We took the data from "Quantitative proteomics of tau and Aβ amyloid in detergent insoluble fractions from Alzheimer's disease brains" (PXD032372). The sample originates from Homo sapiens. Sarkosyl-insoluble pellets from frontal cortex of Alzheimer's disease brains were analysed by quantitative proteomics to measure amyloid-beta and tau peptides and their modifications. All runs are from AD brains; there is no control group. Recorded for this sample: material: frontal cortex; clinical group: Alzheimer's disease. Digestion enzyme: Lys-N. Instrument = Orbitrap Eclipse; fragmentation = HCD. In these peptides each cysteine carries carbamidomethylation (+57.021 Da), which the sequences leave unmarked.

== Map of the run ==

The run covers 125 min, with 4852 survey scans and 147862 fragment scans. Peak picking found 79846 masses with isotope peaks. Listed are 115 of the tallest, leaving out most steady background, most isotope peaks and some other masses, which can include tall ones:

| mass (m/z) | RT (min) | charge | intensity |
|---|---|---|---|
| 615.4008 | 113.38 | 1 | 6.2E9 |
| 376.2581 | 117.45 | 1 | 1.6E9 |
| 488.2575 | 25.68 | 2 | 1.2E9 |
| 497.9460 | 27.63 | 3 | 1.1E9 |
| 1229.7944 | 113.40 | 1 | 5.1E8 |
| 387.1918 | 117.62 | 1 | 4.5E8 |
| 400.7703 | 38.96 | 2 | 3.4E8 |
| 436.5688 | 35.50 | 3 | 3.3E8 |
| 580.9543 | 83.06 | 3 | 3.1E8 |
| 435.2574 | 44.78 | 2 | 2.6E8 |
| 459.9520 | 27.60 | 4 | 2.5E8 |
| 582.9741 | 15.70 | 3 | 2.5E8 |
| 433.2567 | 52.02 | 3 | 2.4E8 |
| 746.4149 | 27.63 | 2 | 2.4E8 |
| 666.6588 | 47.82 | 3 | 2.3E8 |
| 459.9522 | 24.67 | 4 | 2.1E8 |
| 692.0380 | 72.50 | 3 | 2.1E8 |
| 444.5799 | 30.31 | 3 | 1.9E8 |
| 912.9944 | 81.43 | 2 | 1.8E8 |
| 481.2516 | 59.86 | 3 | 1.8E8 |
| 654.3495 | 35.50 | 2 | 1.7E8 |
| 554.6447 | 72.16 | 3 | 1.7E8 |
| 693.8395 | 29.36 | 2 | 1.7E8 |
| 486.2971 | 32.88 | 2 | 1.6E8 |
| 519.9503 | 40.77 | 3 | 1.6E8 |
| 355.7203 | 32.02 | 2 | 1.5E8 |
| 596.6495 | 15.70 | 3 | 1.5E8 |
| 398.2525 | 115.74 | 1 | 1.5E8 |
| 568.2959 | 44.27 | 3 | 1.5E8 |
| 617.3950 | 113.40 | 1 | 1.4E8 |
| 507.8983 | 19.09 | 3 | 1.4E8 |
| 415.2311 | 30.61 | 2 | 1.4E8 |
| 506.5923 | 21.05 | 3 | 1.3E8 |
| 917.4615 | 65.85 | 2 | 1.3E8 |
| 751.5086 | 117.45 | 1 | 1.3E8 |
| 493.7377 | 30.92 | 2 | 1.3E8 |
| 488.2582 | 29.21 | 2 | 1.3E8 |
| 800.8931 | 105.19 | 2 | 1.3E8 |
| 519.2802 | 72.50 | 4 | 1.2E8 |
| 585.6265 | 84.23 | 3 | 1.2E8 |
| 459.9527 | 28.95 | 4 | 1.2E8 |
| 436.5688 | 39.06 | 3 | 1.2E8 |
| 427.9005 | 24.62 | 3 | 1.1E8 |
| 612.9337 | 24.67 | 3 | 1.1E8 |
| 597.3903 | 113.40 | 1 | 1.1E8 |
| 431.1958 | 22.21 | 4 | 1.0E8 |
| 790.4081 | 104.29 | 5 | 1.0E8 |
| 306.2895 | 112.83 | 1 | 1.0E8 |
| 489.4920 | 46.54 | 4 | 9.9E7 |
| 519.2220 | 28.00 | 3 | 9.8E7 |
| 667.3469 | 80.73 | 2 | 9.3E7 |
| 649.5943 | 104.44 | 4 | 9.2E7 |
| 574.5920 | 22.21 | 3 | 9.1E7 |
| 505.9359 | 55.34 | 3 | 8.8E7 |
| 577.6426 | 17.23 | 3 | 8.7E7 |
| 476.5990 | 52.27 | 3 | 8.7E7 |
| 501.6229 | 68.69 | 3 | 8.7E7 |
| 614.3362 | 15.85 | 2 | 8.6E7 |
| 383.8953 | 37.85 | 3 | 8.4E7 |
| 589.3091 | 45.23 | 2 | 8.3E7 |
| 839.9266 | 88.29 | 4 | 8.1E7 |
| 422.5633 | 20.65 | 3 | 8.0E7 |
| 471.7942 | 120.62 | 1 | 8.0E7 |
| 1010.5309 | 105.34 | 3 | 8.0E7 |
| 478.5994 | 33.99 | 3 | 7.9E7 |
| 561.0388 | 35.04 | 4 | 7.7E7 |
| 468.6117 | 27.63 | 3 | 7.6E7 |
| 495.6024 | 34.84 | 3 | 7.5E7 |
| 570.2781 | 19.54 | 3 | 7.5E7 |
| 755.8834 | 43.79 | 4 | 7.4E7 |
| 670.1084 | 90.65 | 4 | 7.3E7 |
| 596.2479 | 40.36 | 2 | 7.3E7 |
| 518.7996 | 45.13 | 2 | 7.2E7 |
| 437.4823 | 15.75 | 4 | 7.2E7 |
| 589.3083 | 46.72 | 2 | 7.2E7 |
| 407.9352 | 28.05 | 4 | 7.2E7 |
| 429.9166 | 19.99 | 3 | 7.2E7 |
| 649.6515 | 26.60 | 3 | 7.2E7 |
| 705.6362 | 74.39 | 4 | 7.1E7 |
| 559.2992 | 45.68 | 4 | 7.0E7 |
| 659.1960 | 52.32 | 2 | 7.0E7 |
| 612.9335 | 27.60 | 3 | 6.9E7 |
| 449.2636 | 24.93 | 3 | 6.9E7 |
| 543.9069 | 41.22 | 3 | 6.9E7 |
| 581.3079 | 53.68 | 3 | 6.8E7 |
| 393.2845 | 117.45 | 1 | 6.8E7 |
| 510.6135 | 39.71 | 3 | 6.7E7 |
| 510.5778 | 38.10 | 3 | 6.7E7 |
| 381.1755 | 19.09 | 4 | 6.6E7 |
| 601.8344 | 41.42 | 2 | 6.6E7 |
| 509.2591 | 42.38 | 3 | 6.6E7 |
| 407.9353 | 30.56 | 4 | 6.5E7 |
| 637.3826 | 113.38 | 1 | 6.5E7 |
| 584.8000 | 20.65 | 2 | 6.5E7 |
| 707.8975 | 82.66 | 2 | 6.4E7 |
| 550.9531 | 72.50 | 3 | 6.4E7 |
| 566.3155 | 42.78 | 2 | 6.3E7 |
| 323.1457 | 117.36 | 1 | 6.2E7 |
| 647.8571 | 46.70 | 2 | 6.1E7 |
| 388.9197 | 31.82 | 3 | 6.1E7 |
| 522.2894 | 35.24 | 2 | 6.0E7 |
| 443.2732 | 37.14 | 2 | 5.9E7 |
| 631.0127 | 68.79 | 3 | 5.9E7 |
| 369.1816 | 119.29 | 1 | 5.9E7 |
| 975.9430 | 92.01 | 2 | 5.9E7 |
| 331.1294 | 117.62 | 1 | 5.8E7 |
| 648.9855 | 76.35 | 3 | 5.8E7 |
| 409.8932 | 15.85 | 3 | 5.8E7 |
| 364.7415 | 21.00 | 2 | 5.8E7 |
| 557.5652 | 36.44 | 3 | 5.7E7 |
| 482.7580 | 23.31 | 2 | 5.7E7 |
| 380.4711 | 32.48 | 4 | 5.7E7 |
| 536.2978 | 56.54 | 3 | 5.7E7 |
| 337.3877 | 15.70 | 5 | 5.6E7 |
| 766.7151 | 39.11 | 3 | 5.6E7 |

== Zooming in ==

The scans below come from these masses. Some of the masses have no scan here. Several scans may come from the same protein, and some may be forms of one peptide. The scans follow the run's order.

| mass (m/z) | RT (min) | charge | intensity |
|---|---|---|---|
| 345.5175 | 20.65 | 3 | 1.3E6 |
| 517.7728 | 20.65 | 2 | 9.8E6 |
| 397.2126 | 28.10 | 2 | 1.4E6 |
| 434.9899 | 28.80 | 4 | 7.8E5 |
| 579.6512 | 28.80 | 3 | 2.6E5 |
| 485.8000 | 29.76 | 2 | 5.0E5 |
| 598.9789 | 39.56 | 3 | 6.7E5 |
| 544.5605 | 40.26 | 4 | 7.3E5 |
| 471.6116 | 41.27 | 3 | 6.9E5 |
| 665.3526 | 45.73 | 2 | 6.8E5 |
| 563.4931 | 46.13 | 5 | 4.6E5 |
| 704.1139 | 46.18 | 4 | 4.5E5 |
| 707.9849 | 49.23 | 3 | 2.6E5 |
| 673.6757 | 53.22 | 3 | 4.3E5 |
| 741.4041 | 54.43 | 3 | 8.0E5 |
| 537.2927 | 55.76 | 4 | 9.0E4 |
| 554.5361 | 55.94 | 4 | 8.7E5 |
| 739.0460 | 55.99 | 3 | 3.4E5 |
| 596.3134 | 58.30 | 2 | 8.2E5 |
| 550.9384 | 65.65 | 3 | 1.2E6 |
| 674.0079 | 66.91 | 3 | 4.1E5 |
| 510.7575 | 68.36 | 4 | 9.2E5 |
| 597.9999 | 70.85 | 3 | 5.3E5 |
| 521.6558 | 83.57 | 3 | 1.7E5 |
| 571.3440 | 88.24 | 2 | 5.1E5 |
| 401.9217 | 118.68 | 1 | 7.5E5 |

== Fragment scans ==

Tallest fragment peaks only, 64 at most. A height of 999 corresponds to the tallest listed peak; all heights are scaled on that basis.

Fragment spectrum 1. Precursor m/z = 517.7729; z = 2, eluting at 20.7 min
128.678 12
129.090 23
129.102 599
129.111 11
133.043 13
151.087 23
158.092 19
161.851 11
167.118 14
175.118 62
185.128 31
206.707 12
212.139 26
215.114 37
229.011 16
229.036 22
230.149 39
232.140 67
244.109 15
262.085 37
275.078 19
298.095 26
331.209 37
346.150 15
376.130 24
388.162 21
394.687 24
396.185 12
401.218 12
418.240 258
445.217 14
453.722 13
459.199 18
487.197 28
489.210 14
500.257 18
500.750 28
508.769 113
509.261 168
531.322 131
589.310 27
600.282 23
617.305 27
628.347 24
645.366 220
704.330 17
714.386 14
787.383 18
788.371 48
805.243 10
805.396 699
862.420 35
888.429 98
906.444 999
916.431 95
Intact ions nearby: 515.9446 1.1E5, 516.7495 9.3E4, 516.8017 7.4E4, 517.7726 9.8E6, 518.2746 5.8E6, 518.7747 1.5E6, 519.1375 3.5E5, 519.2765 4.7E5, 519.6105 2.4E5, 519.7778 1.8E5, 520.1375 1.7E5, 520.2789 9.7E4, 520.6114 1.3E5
Best hit: KTCNISVGR
ID confidence: high
From: Phytanoyl-CoA hydroxylase-interacting protein-like (PHYHIPL, Q96FC7) (or a close relative)
Annotated peaks: 129.111 Imm-R | 133.043 Imm-C(cam) | 158.092 y1-NH3 | 175.118 y1 | 212.139 b2-H2O | 215.114 y2-NH3 | 230.149 b2 | 232.140 y2 | 262.085 internal TC | 275.078 internal CN | 331.209 y3 | 376.130 internal TCN | 388.162 internal CNI | 394.687 y7-NH3²⁺ | 401.218 y4-NH3 | 418.240 y4 | 445.217 y8-NH3²⁺ | 453.722 y8²⁺ | 487.197 b4-NH3 | 489.210 internal TCNI | 508.769 p-H2O²⁺ | 509.261 p-NH3²⁺ | 531.322 y5 | 589.310 a5 | 600.282 b5-NH3 | 617.305 b5 | 645.366 y6 | 787.383 y7-H2O | 788.371 y7-NH3 | 805.396 y7 | 888.429 y8-H2O | 906.444 y8

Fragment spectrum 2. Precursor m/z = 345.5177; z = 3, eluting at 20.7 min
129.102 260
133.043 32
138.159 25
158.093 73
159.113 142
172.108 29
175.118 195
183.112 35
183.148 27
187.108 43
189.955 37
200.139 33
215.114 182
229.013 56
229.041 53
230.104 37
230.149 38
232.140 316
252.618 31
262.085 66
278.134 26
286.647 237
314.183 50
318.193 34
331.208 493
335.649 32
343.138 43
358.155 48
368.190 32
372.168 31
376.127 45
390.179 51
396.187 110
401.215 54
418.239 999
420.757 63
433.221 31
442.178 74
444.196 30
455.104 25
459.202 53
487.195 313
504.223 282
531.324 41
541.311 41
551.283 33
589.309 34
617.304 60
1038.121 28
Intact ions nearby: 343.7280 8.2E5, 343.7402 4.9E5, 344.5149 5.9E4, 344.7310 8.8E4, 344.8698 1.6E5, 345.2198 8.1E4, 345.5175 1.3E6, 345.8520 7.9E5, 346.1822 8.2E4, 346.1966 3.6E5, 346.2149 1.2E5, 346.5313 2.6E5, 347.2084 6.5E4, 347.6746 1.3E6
The same neutral mass as scan 1, at another charge and at about the same time. The peaks in common include that scan's b2, b5, y1, y2, y3, y4 and y5.
Best hit: KTCNISVGR
ID confidence: high
From: Phytanoyl-CoA hydroxylase-interacting protein-like (PHYHIPL, Q96FC7) (or a close relative)
Annotated peaks: 133.043 Imm-C(cam) | 158.093 y1-NH3 | 159.113 internal SV-CO | 175.118 y1 | 187.108 internal SV | 215.114 y2-NH3 | 230.149 b2 | 232.140 y2 | 252.618 b4²⁺ | 262.085 internal TC | 314.183 y3-NH3 | 331.208 y3 | 372.168 b3-H2O | 376.127 internal TCN | 390.179 b3 | 401.215 y4-NH3 | 418.239 y4 | 487.195 b4-NH3 | 504.223 b4 | 531.324 y5 | 589.309 a5 | 617.304 b5

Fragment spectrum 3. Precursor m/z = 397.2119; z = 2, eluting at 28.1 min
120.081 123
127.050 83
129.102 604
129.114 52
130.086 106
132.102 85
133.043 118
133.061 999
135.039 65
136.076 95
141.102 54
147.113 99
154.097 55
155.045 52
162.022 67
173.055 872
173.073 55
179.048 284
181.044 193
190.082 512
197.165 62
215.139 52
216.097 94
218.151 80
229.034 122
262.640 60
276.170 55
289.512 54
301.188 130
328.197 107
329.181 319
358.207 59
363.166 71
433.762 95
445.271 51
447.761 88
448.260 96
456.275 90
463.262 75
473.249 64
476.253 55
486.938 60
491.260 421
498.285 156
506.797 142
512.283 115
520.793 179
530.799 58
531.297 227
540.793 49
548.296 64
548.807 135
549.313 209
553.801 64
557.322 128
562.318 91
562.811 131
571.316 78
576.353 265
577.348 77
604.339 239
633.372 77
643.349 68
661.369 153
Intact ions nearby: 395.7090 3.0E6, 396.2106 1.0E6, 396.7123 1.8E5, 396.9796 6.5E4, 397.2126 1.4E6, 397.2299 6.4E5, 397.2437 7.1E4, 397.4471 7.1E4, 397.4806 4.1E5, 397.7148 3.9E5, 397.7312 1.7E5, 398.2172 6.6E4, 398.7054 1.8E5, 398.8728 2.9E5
Best hit: KFTGGIGN
ID confidence: medium
From: Glutamate decarboxylase 2 (GAD2, Q05329), if the peptide is right
Annotated peaks: 120.081 Imm-F | 133.061 y1 | 173.055 y2-NH3 | 190.082 y2 | 216.097 internal TGG | 276.170 b2 | 329.181 internal TGGI | 363.166 internal FTGG | 463.262 a5 | 473.249 b5-H2O | 491.260 b5 | 576.353 a6 | 604.339 b6 | 633.372 a7 | 643.349 b7-H2O | 661.369 b7

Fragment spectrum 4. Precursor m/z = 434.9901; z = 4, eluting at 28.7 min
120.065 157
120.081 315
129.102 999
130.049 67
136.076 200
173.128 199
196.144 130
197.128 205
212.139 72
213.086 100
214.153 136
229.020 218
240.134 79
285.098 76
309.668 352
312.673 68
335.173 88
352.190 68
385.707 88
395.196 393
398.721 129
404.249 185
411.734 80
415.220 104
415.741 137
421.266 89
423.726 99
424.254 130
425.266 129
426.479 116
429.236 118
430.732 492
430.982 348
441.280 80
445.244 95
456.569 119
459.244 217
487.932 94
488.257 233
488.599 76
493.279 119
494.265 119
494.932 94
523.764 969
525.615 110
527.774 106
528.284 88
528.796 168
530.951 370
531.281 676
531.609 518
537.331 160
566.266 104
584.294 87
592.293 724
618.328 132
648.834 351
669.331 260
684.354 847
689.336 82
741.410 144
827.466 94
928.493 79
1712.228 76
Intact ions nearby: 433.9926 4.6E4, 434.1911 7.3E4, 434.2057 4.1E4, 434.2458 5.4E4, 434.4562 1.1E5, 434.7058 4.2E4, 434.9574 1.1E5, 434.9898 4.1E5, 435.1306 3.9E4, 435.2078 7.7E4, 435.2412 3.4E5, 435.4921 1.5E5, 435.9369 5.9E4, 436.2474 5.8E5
Best hit: KQIALHAELDRRASE
ID confidence: high
From: DCC-interacting protein 13-alpha (APPL1, Q9UKG1)
Annotated peaks: 120.081 b2-H2O²⁺ | 130.049 y1-H2O | 212.139 b4-H2O²⁺ | 240.134 b2-NH3 | 309.668 y5²⁺ | 395.196 y10³⁺ | 423.726 y7²⁺ | 424.254 b4-NH3 | 430.732 p-NH3⁴⁺ | 430.982 p-NH3⁴⁺ iso1 | 441.280 b4 | 456.569 y12³⁺ | 494.265 y13³⁺ | 523.764 y9²⁺ | 537.331 b5-NH3 | 592.293 y10²⁺ | 618.328 y5 | 648.834 y11²⁺ | 684.354 y12²⁺

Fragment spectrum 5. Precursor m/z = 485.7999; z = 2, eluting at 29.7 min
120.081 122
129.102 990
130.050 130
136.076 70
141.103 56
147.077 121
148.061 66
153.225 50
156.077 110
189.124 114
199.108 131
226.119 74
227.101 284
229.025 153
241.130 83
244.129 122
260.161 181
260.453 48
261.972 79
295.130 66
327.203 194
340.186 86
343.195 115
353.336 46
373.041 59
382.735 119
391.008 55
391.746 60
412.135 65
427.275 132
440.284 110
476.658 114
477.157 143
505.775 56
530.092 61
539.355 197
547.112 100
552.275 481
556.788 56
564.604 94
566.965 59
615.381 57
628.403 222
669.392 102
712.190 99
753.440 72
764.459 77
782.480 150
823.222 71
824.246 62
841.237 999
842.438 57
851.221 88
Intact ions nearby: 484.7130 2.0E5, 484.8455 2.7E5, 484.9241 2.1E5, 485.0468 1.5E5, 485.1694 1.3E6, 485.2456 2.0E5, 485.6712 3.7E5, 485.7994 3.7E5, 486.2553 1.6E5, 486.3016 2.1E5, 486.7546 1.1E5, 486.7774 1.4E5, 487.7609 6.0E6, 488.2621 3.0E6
Best hit: KDVPTKLVA
ID confidence: high
From: Phytanoyl-CoA hydroxylase-interacting protein-like (PHYHIPL, Q96FC7)
Annotated peaks: 189.124 y2 | 226.119 b2-H2O | 227.101 b2-NH3 | 244.129 b2 | 343.195 b3 | 382.735 b7-H2O²⁺ | 391.746 b7²⁺ | 628.403 y6 | 669.392 b6 | 764.459 b7-H2O | 782.480 b7

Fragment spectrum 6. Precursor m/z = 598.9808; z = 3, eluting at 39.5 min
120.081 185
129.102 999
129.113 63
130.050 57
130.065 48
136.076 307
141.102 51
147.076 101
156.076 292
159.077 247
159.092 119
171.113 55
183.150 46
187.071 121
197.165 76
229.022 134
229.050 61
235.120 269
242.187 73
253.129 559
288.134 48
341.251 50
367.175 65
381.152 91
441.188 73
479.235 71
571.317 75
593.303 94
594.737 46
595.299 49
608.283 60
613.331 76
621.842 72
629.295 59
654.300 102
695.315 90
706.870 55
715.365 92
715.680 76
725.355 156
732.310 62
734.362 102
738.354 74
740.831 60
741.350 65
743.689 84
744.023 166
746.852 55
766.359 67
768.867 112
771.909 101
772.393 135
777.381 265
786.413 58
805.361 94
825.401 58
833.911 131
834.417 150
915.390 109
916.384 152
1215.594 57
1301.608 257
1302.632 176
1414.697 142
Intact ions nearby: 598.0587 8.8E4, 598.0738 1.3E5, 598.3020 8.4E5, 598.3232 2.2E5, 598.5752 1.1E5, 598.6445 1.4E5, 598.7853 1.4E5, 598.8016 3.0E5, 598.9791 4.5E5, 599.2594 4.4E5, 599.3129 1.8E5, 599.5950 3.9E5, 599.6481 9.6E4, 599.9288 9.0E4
Best hit: KLSGVERANSVTWNPH
ID confidence: fairly high
From: Glutamate decarboxylase 2 (GAD2, Q05329)
Annotated peaks: 129.113 Imm-R | 156.076 y1 | 159.092 Imm-W | 235.120 y2-H2O | 242.187 b2 | 253.129 y2 | 367.175 y3 | 571.317 b11²⁺ | 593.303 p-NH3³⁺ | 613.331 b12-NH3²⁺ | 621.842 b12²⁺ | 654.300 y5 | 725.355 y13-NH3²⁺ | 768.867 y14-NH3²⁺ | 771.909 b14²⁺ | 777.381 y14²⁺ | 825.401 y15-NH3²⁺ | 833.911 y15²⁺ | 834.417 y15²⁺ iso1

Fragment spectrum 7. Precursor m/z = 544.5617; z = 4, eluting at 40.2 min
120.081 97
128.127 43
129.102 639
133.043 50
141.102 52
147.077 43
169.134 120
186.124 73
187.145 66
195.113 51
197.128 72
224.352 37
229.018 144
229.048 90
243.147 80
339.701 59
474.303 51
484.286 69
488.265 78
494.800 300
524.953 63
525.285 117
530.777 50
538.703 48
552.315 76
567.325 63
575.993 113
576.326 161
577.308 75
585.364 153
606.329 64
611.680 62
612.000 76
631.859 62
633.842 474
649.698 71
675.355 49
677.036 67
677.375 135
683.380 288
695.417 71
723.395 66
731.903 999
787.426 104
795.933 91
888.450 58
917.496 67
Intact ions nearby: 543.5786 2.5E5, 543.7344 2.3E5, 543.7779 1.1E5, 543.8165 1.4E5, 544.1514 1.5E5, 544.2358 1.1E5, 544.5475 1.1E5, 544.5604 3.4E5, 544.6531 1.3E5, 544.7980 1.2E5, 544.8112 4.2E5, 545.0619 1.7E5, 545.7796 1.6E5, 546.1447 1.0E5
Best hit: KTLGGKQPVYDTTIRTGRAL
ID confidence: fairly high
From: Microtubule-actin cross-linking factor 1, isoforms 1/2/3/4/5 (MACF1, Q9UPN3)
Annotated peaks: 169.134 internal PV-CO | 186.124 internal GK | 197.128 internal PV | 243.147 internal GGK | 488.265 y13³⁺ | 494.800 y9²⁺ | 552.315 y10²⁺ | 585.364 b6 | 606.329 b17³⁺ | 611.680 y17³⁺ | 633.842 y11²⁺ | 683.380 y12²⁺ | 695.417 b7-H2O | 723.395 y13-NH3²⁺ | 731.903 y13²⁺ | 787.426 y14-NH3²⁺ | 795.933 y14²⁺

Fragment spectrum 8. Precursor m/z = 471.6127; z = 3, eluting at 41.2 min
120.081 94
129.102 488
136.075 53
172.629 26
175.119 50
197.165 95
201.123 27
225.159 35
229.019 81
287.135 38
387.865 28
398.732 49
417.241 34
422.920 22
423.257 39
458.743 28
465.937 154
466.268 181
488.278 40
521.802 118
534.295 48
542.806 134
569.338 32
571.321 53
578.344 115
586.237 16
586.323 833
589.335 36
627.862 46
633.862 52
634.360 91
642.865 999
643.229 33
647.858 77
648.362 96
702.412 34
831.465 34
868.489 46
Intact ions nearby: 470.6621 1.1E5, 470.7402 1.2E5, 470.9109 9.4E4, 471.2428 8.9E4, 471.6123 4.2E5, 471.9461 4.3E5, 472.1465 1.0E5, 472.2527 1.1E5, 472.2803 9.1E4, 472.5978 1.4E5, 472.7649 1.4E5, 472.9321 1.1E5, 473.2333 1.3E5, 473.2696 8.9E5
Best hit: KLSPRELTALRE
ID confidence: high
From: Microtubule-actin cross-linking factor 1, isoforms 1/2/3/4/5 (MACF1, Q9UPN3)
Annotated peaks: 201.123 internal LS | 225.159 b2-NH3 | 287.135 y2-NH3 | 417.241 y3 | 465.937 p-NH3³⁺ | 466.268 p-NH3³⁺ iso1 | 488.278 y4 | 534.295 y9-NH3²⁺ | 542.806 y9²⁺ | 571.321 y5-H2O | 586.323 y10²⁺ | 589.335 y5 | 633.862 y11-H2O²⁺ | 634.360 y11-NH3²⁺ | 642.865 y11²⁺ | 702.412 y6 | 831.465 y7

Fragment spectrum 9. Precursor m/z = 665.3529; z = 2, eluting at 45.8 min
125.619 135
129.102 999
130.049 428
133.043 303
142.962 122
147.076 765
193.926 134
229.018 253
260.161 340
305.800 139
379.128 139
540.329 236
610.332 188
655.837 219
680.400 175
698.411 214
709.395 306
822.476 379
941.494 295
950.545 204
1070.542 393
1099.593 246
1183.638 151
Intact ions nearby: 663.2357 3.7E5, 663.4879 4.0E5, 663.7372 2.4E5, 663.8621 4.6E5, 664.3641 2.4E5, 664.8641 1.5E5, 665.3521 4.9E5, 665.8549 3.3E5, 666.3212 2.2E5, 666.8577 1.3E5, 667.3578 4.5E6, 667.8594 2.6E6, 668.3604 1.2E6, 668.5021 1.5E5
Best hit: KQVQTLQDELQ
ID confidence: fairly high
From: Microtubule-actin cross-linking factor 1, isoforms 1/2/3/4/5 (MACF1, Q9UPN3)
Annotated peaks: 130.049 y1-NH3 | 147.076 y1 | 260.161 y2 | 680.400 b6-H2O | 698.411 b6 | 941.494 b8 | 1070.542 b9 | 1183.638 b10

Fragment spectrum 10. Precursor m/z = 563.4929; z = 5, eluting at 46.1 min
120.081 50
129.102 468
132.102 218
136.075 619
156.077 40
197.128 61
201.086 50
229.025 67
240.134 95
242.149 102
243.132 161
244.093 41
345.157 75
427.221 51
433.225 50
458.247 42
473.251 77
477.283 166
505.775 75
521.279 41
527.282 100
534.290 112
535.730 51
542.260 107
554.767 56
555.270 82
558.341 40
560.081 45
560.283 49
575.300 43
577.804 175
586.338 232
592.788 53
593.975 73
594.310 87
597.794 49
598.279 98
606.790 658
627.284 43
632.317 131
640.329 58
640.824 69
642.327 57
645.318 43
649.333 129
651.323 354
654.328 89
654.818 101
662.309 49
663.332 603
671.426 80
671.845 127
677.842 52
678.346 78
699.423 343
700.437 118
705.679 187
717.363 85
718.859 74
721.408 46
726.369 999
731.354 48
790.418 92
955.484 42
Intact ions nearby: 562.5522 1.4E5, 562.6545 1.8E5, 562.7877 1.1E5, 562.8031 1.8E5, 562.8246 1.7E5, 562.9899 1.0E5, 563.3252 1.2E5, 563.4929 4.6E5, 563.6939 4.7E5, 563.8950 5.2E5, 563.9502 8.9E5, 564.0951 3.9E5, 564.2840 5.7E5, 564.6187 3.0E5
Best hit: KLCALLYGDAEKPAESGGSQPPRAAAR
ID confidence: high
From: Glutamate decarboxylase 2 (GAD2, Q05329)
Annotated peaks: 136.075 Imm-Y | 201.086 internal AE | 244.093 internal GDA | 345.157 internal LCA | 473.251 b4 | 505.775 y10²⁺ | 527.282 y16³⁺ | 534.290 y11²⁺ | 558.341 a5 | 577.804 y12²⁺ | 586.338 b5 | 593.975 y18³⁺ | 594.310 y18³⁺ iso1 | 632.317 y19³⁺ | 642.327 y13²⁺ | 651.323 y20³⁺ | 671.426 a6 | 677.842 y14²⁺ | 678.346 y14²⁺ iso1 | 699.423 b6 | 705.679 y21³⁺ | 717.363 y15-H2O²⁺ | 721.408 y7-NH3 | 726.369 y15²⁺ | 790.418 y16²⁺

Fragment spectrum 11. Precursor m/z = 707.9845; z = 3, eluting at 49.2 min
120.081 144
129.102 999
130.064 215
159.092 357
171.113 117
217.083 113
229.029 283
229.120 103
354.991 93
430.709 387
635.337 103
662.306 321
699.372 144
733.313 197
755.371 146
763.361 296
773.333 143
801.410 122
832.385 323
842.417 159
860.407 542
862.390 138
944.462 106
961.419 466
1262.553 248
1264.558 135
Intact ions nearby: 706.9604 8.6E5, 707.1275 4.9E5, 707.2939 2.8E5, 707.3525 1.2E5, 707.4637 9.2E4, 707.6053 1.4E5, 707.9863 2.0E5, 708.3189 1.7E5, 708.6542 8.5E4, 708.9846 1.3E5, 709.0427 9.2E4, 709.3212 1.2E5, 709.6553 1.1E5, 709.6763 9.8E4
Best hit: KVEDTCVEWDPTGGKGQES
ID confidence: fairly high
From: FSD1-like protein (FSD1L, Q9BXM9)
Annotated peaks: 159.092 Imm-W | 217.083 y2-H2O | 229.120 internal VE | 430.709 y9²⁺ | 662.306 y7 | 733.313 b6 | 763.361 y8 | 832.385 b7 | 860.407 y9 | 961.419 b8 | 1262.553 b10

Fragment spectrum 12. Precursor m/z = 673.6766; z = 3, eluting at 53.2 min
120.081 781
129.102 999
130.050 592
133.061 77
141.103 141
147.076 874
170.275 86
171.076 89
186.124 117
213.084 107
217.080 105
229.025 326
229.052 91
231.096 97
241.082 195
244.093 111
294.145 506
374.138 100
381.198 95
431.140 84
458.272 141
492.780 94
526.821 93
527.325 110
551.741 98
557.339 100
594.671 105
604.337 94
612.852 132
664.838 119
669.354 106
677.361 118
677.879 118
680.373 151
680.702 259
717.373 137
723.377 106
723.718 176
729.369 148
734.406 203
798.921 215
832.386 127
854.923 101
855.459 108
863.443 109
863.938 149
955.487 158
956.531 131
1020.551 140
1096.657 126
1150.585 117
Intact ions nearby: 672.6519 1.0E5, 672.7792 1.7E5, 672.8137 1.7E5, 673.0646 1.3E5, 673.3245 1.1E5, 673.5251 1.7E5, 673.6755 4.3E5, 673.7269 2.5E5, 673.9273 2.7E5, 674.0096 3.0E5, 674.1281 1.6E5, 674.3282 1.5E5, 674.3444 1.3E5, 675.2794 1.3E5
Best hit: KLERLQSQLQENEEFQ
ID confidence: fairly high
From: Microtubule-actin cross-linking factor 1, isoforms 1/2/3/4/5 (MACF1, Q9UPN3)
Annotated peaks: 120.081 Imm-F | 130.050 y1-NH3 | 147.076 y1 | 294.145 y2 | 527.325 b4 | 604.337 b10-NH3²⁺ | 612.852 b10²⁺ | 734.406 b12²⁺ | 798.921 b13²⁺ | 854.923 b14-NH3²⁺ | 863.443 b14²⁺ | 863.938 b14²⁺ iso1 | 1096.657 b9

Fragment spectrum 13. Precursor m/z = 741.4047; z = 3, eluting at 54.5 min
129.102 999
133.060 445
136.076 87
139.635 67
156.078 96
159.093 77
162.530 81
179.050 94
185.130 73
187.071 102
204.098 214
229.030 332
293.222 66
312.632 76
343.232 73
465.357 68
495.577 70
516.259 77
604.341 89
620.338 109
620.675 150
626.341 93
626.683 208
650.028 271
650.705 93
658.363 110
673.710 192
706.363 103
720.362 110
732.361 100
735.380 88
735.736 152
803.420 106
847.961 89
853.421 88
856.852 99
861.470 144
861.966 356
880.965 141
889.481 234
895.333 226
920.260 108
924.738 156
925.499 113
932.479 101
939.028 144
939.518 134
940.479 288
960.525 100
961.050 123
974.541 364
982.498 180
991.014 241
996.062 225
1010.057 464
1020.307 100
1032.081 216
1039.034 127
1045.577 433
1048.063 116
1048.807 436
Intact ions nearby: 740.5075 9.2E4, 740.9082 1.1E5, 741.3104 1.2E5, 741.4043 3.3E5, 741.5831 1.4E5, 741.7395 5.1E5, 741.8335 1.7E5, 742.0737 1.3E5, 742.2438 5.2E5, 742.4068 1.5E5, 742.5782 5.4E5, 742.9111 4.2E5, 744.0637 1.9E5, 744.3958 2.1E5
Best hit: KLTPQGQRDLDRIAGQVAAAN
ID confidence: fairly high
From: Small ribosomal subunit protein eS19 (RPS19, P39019)
Annotated peaks: 133.060 y1 | 187.071 y2-NH3 | 204.098 y2 | 343.232 b3 | 735.380 y14²⁺ | 735.736 p-NH3³⁺ | 880.965 b16-NH3²⁺ | 889.481 b16²⁺ | 939.028 b17²⁺ | 940.479 y18²⁺ | 974.541 b18²⁺ | 982.498 y19-NH3²⁺ | 991.014 y19²⁺ | 1010.057 b19²⁺ | 1039.034 y20-NH3²⁺ | 1045.577 b20²⁺

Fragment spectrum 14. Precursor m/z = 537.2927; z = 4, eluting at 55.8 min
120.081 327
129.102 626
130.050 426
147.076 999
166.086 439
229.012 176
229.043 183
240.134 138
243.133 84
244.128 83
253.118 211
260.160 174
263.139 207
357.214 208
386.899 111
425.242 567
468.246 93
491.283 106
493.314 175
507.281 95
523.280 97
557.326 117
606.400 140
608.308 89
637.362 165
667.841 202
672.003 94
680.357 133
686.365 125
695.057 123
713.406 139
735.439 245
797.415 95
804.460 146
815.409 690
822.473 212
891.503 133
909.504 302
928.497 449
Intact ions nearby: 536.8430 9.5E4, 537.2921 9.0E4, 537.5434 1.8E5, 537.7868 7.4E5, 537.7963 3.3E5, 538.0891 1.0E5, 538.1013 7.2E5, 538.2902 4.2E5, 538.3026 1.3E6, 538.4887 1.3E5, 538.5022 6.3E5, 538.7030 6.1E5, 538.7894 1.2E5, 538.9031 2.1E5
Best hit: KQLQEELAEHQVPVEKLQ
ID confidence: fairly high
From: Microtubule-actin cross-linking factor 1, isoforms 1/2/3/4/5 (MACF1, Q9UPN3)
Annotated peaks: 120.081 b2-H2O²⁺ | 130.050 y1-NH3 | 147.076 y1 | 240.134 b2-NH3 | 243.133 y2-NH3 | 260.160 y2 | 357.214 y6²⁺ | 425.242 internal VPVE | 507.281 y13³⁺ | 667.841 b11²⁺ | 713.406 y6

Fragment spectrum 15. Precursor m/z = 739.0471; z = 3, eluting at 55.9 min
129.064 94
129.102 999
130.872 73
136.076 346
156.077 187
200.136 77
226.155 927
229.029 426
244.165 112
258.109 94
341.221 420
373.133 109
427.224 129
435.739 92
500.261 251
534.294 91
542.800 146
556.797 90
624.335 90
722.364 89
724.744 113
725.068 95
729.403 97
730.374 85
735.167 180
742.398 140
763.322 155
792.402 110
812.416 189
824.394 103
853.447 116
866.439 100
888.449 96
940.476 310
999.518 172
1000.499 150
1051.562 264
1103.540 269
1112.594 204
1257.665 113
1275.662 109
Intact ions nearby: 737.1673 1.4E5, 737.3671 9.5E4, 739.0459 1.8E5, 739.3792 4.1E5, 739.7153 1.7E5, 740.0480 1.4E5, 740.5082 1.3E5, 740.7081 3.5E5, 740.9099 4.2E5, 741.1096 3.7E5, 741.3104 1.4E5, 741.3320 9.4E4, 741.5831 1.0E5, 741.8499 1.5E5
Best hit: KKNEELEQLYQDQEVPKP
ID confidence: fairly high
From: Pyridoxine-5'-phosphate oxidase (PNPO, Q9NVS9)
Annotated peaks: 129.102 b2²⁺ | 136.076 Imm-Y | 226.155 y2-H2O | 244.165 y2 | 258.109 internal EQ | 341.221 y3 | 427.224 b7-H2O²⁺ | 500.261 b8²⁺ | 556.797 b9²⁺ | 742.398 b6 | 812.416 y7 | 853.447 b7-H2O | 940.476 y8 | 999.518 b8 | 1103.540 y9 | 1112.594 b9 | 1257.665 b10-H2O | 1275.662 b10

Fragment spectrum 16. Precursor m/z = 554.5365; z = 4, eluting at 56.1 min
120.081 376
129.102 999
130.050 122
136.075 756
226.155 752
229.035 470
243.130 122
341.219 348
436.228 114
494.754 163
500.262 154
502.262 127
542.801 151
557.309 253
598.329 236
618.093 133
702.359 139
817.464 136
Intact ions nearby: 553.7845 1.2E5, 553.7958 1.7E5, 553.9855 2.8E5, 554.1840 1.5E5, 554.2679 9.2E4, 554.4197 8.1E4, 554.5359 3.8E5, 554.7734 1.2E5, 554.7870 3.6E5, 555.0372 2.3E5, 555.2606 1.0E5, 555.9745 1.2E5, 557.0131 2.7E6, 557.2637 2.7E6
The same neutral mass as scan 15, in a different charge state and at about the same time. Recurring here: that scan's b2²⁺, b8²⁺ and y3.
Best hit: KKNEELEQLYQDQEVPKP
ID confidence: fairly high
From: Pyridoxine-5'-phosphate oxidase (PNPO, Q9NVS9)
Annotated peaks: 129.102 b2²⁺ | 136.075 Imm-Y | 226.155 y2-H2O | 341.219 y3 | 436.228 b7²⁺ | 500.262 b8²⁺ | 702.359 b11²⁺

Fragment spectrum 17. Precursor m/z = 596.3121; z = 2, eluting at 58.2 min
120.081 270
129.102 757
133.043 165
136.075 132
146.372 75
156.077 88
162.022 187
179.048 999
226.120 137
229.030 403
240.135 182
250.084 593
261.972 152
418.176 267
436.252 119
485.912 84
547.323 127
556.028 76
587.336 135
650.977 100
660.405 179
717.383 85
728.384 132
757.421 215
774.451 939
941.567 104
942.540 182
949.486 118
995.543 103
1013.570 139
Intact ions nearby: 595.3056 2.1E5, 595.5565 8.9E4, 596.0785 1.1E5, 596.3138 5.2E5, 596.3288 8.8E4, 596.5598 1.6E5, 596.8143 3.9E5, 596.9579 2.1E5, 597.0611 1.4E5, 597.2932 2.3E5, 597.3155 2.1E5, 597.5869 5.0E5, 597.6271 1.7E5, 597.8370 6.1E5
Best hit: KATVFLNPAAC
ID confidence: high
From: Acylglycerol kinase, mitochondrial (AGK, Q53H12)
Annotated peaks: 120.081 Imm-F | 133.043 Imm-C(cam) | 179.048 y1 | 240.135 internal PAA | 250.084 y2 | 418.176 y4 | 436.252 b8²⁺ | 547.323 b5 | 660.405 b6 | 757.421 b7-NH3 | 774.451 b7 | 942.540 b9 | 1013.570 b10

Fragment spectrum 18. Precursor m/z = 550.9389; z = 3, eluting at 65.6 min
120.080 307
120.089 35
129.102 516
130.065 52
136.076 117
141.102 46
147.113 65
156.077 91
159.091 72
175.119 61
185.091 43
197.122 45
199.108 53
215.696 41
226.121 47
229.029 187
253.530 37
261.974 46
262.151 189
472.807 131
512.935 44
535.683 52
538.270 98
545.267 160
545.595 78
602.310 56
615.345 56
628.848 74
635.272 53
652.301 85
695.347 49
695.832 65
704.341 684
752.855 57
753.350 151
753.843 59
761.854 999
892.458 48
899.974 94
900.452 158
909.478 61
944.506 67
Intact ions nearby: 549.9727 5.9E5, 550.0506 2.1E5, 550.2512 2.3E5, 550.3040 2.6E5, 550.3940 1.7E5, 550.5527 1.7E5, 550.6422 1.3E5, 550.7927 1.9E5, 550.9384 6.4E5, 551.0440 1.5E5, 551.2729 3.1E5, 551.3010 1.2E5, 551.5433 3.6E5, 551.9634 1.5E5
Best hit: KDGFRFFTNFESR
ID confidence: high
From: Pyridoxine-5'-phosphate oxidase (PNPO, Q9NVS9)
Annotated peaks: 120.080 Imm-F | 175.119 y1 | 226.121 b2-H2O | 262.151 y2 | 538.270 y4 | 545.267 p-NH3³⁺ | 635.272 y5-NH3 | 652.301 y5 | 695.347 y11-H2O²⁺ | 695.832 y11-NH3²⁺ | 704.341 y11²⁺ | 752.855 y12-H2O²⁺ | 753.350 y6 | 761.854 y12²⁺

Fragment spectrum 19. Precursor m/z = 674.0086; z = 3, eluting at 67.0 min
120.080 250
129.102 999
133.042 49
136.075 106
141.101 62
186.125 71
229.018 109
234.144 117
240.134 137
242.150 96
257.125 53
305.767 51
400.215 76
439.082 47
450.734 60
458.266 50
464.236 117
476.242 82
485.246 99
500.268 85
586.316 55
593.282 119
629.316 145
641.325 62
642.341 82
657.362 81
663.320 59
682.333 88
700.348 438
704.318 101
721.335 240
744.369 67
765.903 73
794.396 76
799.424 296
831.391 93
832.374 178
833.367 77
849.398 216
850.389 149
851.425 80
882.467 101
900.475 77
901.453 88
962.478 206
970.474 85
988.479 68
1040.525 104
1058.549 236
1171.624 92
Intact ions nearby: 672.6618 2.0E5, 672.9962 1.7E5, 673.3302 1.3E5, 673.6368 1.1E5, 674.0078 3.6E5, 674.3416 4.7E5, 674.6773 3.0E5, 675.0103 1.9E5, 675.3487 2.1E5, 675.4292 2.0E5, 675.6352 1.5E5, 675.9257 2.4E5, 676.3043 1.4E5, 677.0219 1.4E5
Best hit: KELEEAVTSALQQETEKS
ID confidence: high
From: Microtubule-actin cross-linking factor 1, isoforms 1/2/3/4/5 (MACF1, Q9UPN3)
Annotated peaks: 234.144 y2 | 240.134 b2-H2O | 242.150 internal LQ | 257.125 internal QQ | 400.215 b7²⁺ | 450.734 b8²⁺ | 464.236 y4 | 485.246 b9-H2O²⁺ | 500.268 b4 | 586.316 b11²⁺ | 593.282 y5 | 629.316 b5 | 682.333 b6-H2O | 700.348 b6 | 704.318 y6-NH3 | 721.335 y6 | 799.424 b7 | 831.391 y7-H2O | 832.374 y7-NH3 | 849.398 y7 | 882.467 b8-H2O | 900.475 b8 | 962.478 y8 | 970.474 b9-NH3 | 1040.525 b10-H2O | 1058.549 b10 | 1171.624 b11

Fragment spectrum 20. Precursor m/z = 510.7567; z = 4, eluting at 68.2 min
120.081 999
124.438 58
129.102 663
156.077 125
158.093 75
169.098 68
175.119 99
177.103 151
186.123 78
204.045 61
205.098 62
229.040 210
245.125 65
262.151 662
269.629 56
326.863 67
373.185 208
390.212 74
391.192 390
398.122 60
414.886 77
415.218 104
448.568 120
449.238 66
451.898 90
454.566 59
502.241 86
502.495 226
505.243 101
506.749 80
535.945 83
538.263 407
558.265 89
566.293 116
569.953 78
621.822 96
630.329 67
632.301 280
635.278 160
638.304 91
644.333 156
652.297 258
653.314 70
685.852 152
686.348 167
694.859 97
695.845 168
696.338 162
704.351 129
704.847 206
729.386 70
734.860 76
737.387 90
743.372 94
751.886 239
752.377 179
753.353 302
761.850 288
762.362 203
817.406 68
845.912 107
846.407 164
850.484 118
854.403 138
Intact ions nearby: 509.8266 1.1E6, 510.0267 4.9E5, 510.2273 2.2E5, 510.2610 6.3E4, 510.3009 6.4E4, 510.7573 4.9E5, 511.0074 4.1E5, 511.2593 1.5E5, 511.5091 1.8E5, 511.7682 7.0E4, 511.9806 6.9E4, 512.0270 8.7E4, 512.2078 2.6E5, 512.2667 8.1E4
Relative to scan 18, the neutral mass is about 389.20 Da heavier. Recurring here: that scan's y1, y2, y4, y5, y6, y11²⁺ and y12²⁺.
Best hit: KGFGKDGFRFFTNFESR
ID confidence: high
From: Pyridoxine-5'-phosphate oxidase (PNPO, Q9NVS9)
Annotated peaks: 120.081 Imm-F | 158.093 y1-NH3 | 169.098 b2-NH3 | 175.119 y1 | 177.103 internal GF-CO | 186.123 b2 | 205.098 internal GF | 245.125 y2-NH3 | 262.151 y2 | 269.629 y4²⁺ | 373.185 b4-NH3 | 390.212 b4 | 391.192 y3 | 538.263 y4 | 569.953 y14³⁺ | 635.278 y5-NH3 | 644.333 b11²⁺ | 652.297 y5 | 685.852 b12-H2O²⁺ | 686.348 b12-NH3²⁺ | 694.859 b12²⁺ | 704.351 y11²⁺ | 704.847 y11²⁺ iso1 | 743.372 b13-NH3²⁺ | 751.886 b13²⁺ | 753.353 y6 | 761.850 y12²⁺ | 817.406 y13-NH3²⁺ | 845.912 y14-NH3²⁺ | 846.407 y14-NH3²⁺ iso1 | 854.403 y14²⁺

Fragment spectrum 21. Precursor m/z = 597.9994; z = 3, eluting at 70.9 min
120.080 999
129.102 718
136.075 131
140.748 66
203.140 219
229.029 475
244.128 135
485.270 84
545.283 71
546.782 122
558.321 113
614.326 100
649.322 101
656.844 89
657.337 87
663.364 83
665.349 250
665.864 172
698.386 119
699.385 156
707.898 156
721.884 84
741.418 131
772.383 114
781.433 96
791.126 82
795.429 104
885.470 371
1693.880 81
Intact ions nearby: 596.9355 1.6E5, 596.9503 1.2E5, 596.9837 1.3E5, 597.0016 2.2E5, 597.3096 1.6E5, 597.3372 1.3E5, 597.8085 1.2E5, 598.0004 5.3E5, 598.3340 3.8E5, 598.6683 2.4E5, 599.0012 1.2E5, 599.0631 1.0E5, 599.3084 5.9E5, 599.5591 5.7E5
Best hit: KEQVSEAIKTSQIFLA
ID confidence: fairly high
From: Microtubule-actin cross-linking factor 1, isoforms 1/2/3/4/5 (MACF1, Q9UPN3)
Annotated peaks: 120.080 Imm-F | 203.140 y2 | 485.270 b4 | 656.844 b12-NH3²⁺ | 665.349 b12²⁺ | 721.884 b13²⁺ | 772.383 b7 | 795.429 b14²⁺ | 885.470 b8

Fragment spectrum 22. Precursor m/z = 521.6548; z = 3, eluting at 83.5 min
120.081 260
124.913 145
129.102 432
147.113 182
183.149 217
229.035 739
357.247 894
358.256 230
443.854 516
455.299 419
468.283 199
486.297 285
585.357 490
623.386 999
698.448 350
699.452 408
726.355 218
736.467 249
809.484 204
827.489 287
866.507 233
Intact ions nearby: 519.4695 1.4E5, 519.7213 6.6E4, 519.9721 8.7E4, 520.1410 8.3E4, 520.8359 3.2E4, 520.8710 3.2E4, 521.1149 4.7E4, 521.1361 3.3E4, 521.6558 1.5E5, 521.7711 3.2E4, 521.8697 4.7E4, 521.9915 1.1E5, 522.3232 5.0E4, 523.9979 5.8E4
Best hit: KNVIPALELVEPIK
ID confidence: high
From: Prosaposin (PSAP, P07602)
Annotated peaks: 129.102 y1-H2O | 147.113 y1 | 357.247 y3 | 455.299 b4 | 468.283 y4-H2O | 486.297 y4 | 585.357 y5 | 623.386 b6 | 698.448 y6 | 736.467 b7 | 809.484 y7-H2O | 827.489 y7

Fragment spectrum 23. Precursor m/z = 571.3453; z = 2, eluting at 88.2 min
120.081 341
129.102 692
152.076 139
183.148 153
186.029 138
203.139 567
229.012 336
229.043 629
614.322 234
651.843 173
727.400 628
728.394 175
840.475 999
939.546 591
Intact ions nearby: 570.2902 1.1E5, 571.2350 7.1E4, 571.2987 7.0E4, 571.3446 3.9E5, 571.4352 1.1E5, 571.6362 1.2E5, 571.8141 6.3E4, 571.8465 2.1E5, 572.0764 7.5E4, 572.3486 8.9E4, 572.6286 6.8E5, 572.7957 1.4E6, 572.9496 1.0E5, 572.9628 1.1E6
Best hit: KQLEDILVLA
ID confidence: fairly high
From: Microtubule-actin cross-linking factor 1, isoforms 1/2/3/4/5 (MACF1, Q9UPN3)
Annotated peaks: 203.139 y2 | 614.322 b5 | 727.400 b6 | 840.475 b7 | 939.546 b8

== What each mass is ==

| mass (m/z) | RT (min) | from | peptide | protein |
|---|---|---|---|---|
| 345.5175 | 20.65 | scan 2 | KTCNISVGR | PHYHIPL (or a close relative) |
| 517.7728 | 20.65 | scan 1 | KTCNISVGR | PHYHIPL (or a close relative) |
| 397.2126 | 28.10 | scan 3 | KFTGGIGN (uncertain) | GAD2, if the peptide is right |
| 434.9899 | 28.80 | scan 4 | KQIALHAELDRRASE | APPL1 |
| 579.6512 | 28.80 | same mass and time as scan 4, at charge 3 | KQIALHAELDRRASE | APPL1 |
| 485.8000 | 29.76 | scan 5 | KDVPTKLVA | PHYHIPL |
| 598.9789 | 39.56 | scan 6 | KLSGVERANSVTWNPH | GAD2 |
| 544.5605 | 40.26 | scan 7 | KTLGGKQPVYDTTIRTGRAL | MACF1 |
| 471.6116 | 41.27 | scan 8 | KLSPRELTALRE | MACF1 |
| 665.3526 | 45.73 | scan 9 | KQVQTLQDELQ | MACF1 |
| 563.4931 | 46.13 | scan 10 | KLCALLYGDAEKPAESGGSQPPRAAAR | GAD2 |
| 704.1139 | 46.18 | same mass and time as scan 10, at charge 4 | KLCALLYGDAEKPAESGGSQPPRAAAR | GAD2 |
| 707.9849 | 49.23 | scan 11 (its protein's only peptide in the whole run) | KVEDTCVEWDPTGGKGQES | FSD1L (rests on one peptide) |
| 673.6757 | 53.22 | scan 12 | KLERLQSQLQENEEFQ | MACF1 |
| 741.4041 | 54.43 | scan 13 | KLTPQGQRDLDRIAGQVAAAN | RPS19 |
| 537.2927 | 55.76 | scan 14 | KQLQEELAEHQVPVEKLQ | MACF1 |
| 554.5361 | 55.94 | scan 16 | KKNEELEQLYQDQEVPKP | PNPO |
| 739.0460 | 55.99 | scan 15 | KKNEELEQLYQDQEVPKP | PNPO |
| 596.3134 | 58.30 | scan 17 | KATVFLNPAAC | AGK |
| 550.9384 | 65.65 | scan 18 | KDGFRFFTNFESR | PNPO |
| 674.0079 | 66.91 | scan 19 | KELEEAVTSALQQETEKS | MACF1 |
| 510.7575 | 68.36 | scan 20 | KGFGKDGFRFFTNFESR | PNPO |
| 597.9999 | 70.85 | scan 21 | KEQVSEAIKTSQIFLA | MACF1 |
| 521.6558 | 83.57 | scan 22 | KNVIPALELVEPIK | PSAP |
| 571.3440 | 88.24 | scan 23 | KQLEDILVLA | MACF1 |
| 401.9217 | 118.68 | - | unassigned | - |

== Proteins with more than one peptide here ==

- Scans 1, 2 and 5: 2 peptides of Phytanoyl-CoA hydroxylase-interacting protein-like (PHYHIPL, Q96FC7). These scans cover residues 101-109 and 368-376 of its 376 residues. 1 of the peptides could also come from a close relative.
- Scans 6 and 10: 2 peptides of Glutamate decarboxylase 2 (GAD2, Q05329). These scans cover residues 43-69 and 380-395 of its 585 residues. Scan 3 may belong here too.
- Scans 7, 8, 9, 12, 14, 19, 21 and 23: 8 peptides of Microtubule-actin cross-linking factor 1, isoforms 1/2/3/4/5 (MACF1, Q9UPN3). These scans cover residues 1478-1493, 3690-3701, 3722-3739, 3875-3885, 4045-4062, 4830-4845, 5446-5455 and 6599-6618 of its 7388 residues.
- Scans 15, 16, 18 and 20: 3 peptides of Pyridoxine-5'-phosphate oxidase (PNPO, Q9NVS9). These scans cover residues 100-116 and 186-203 of its 261 residues.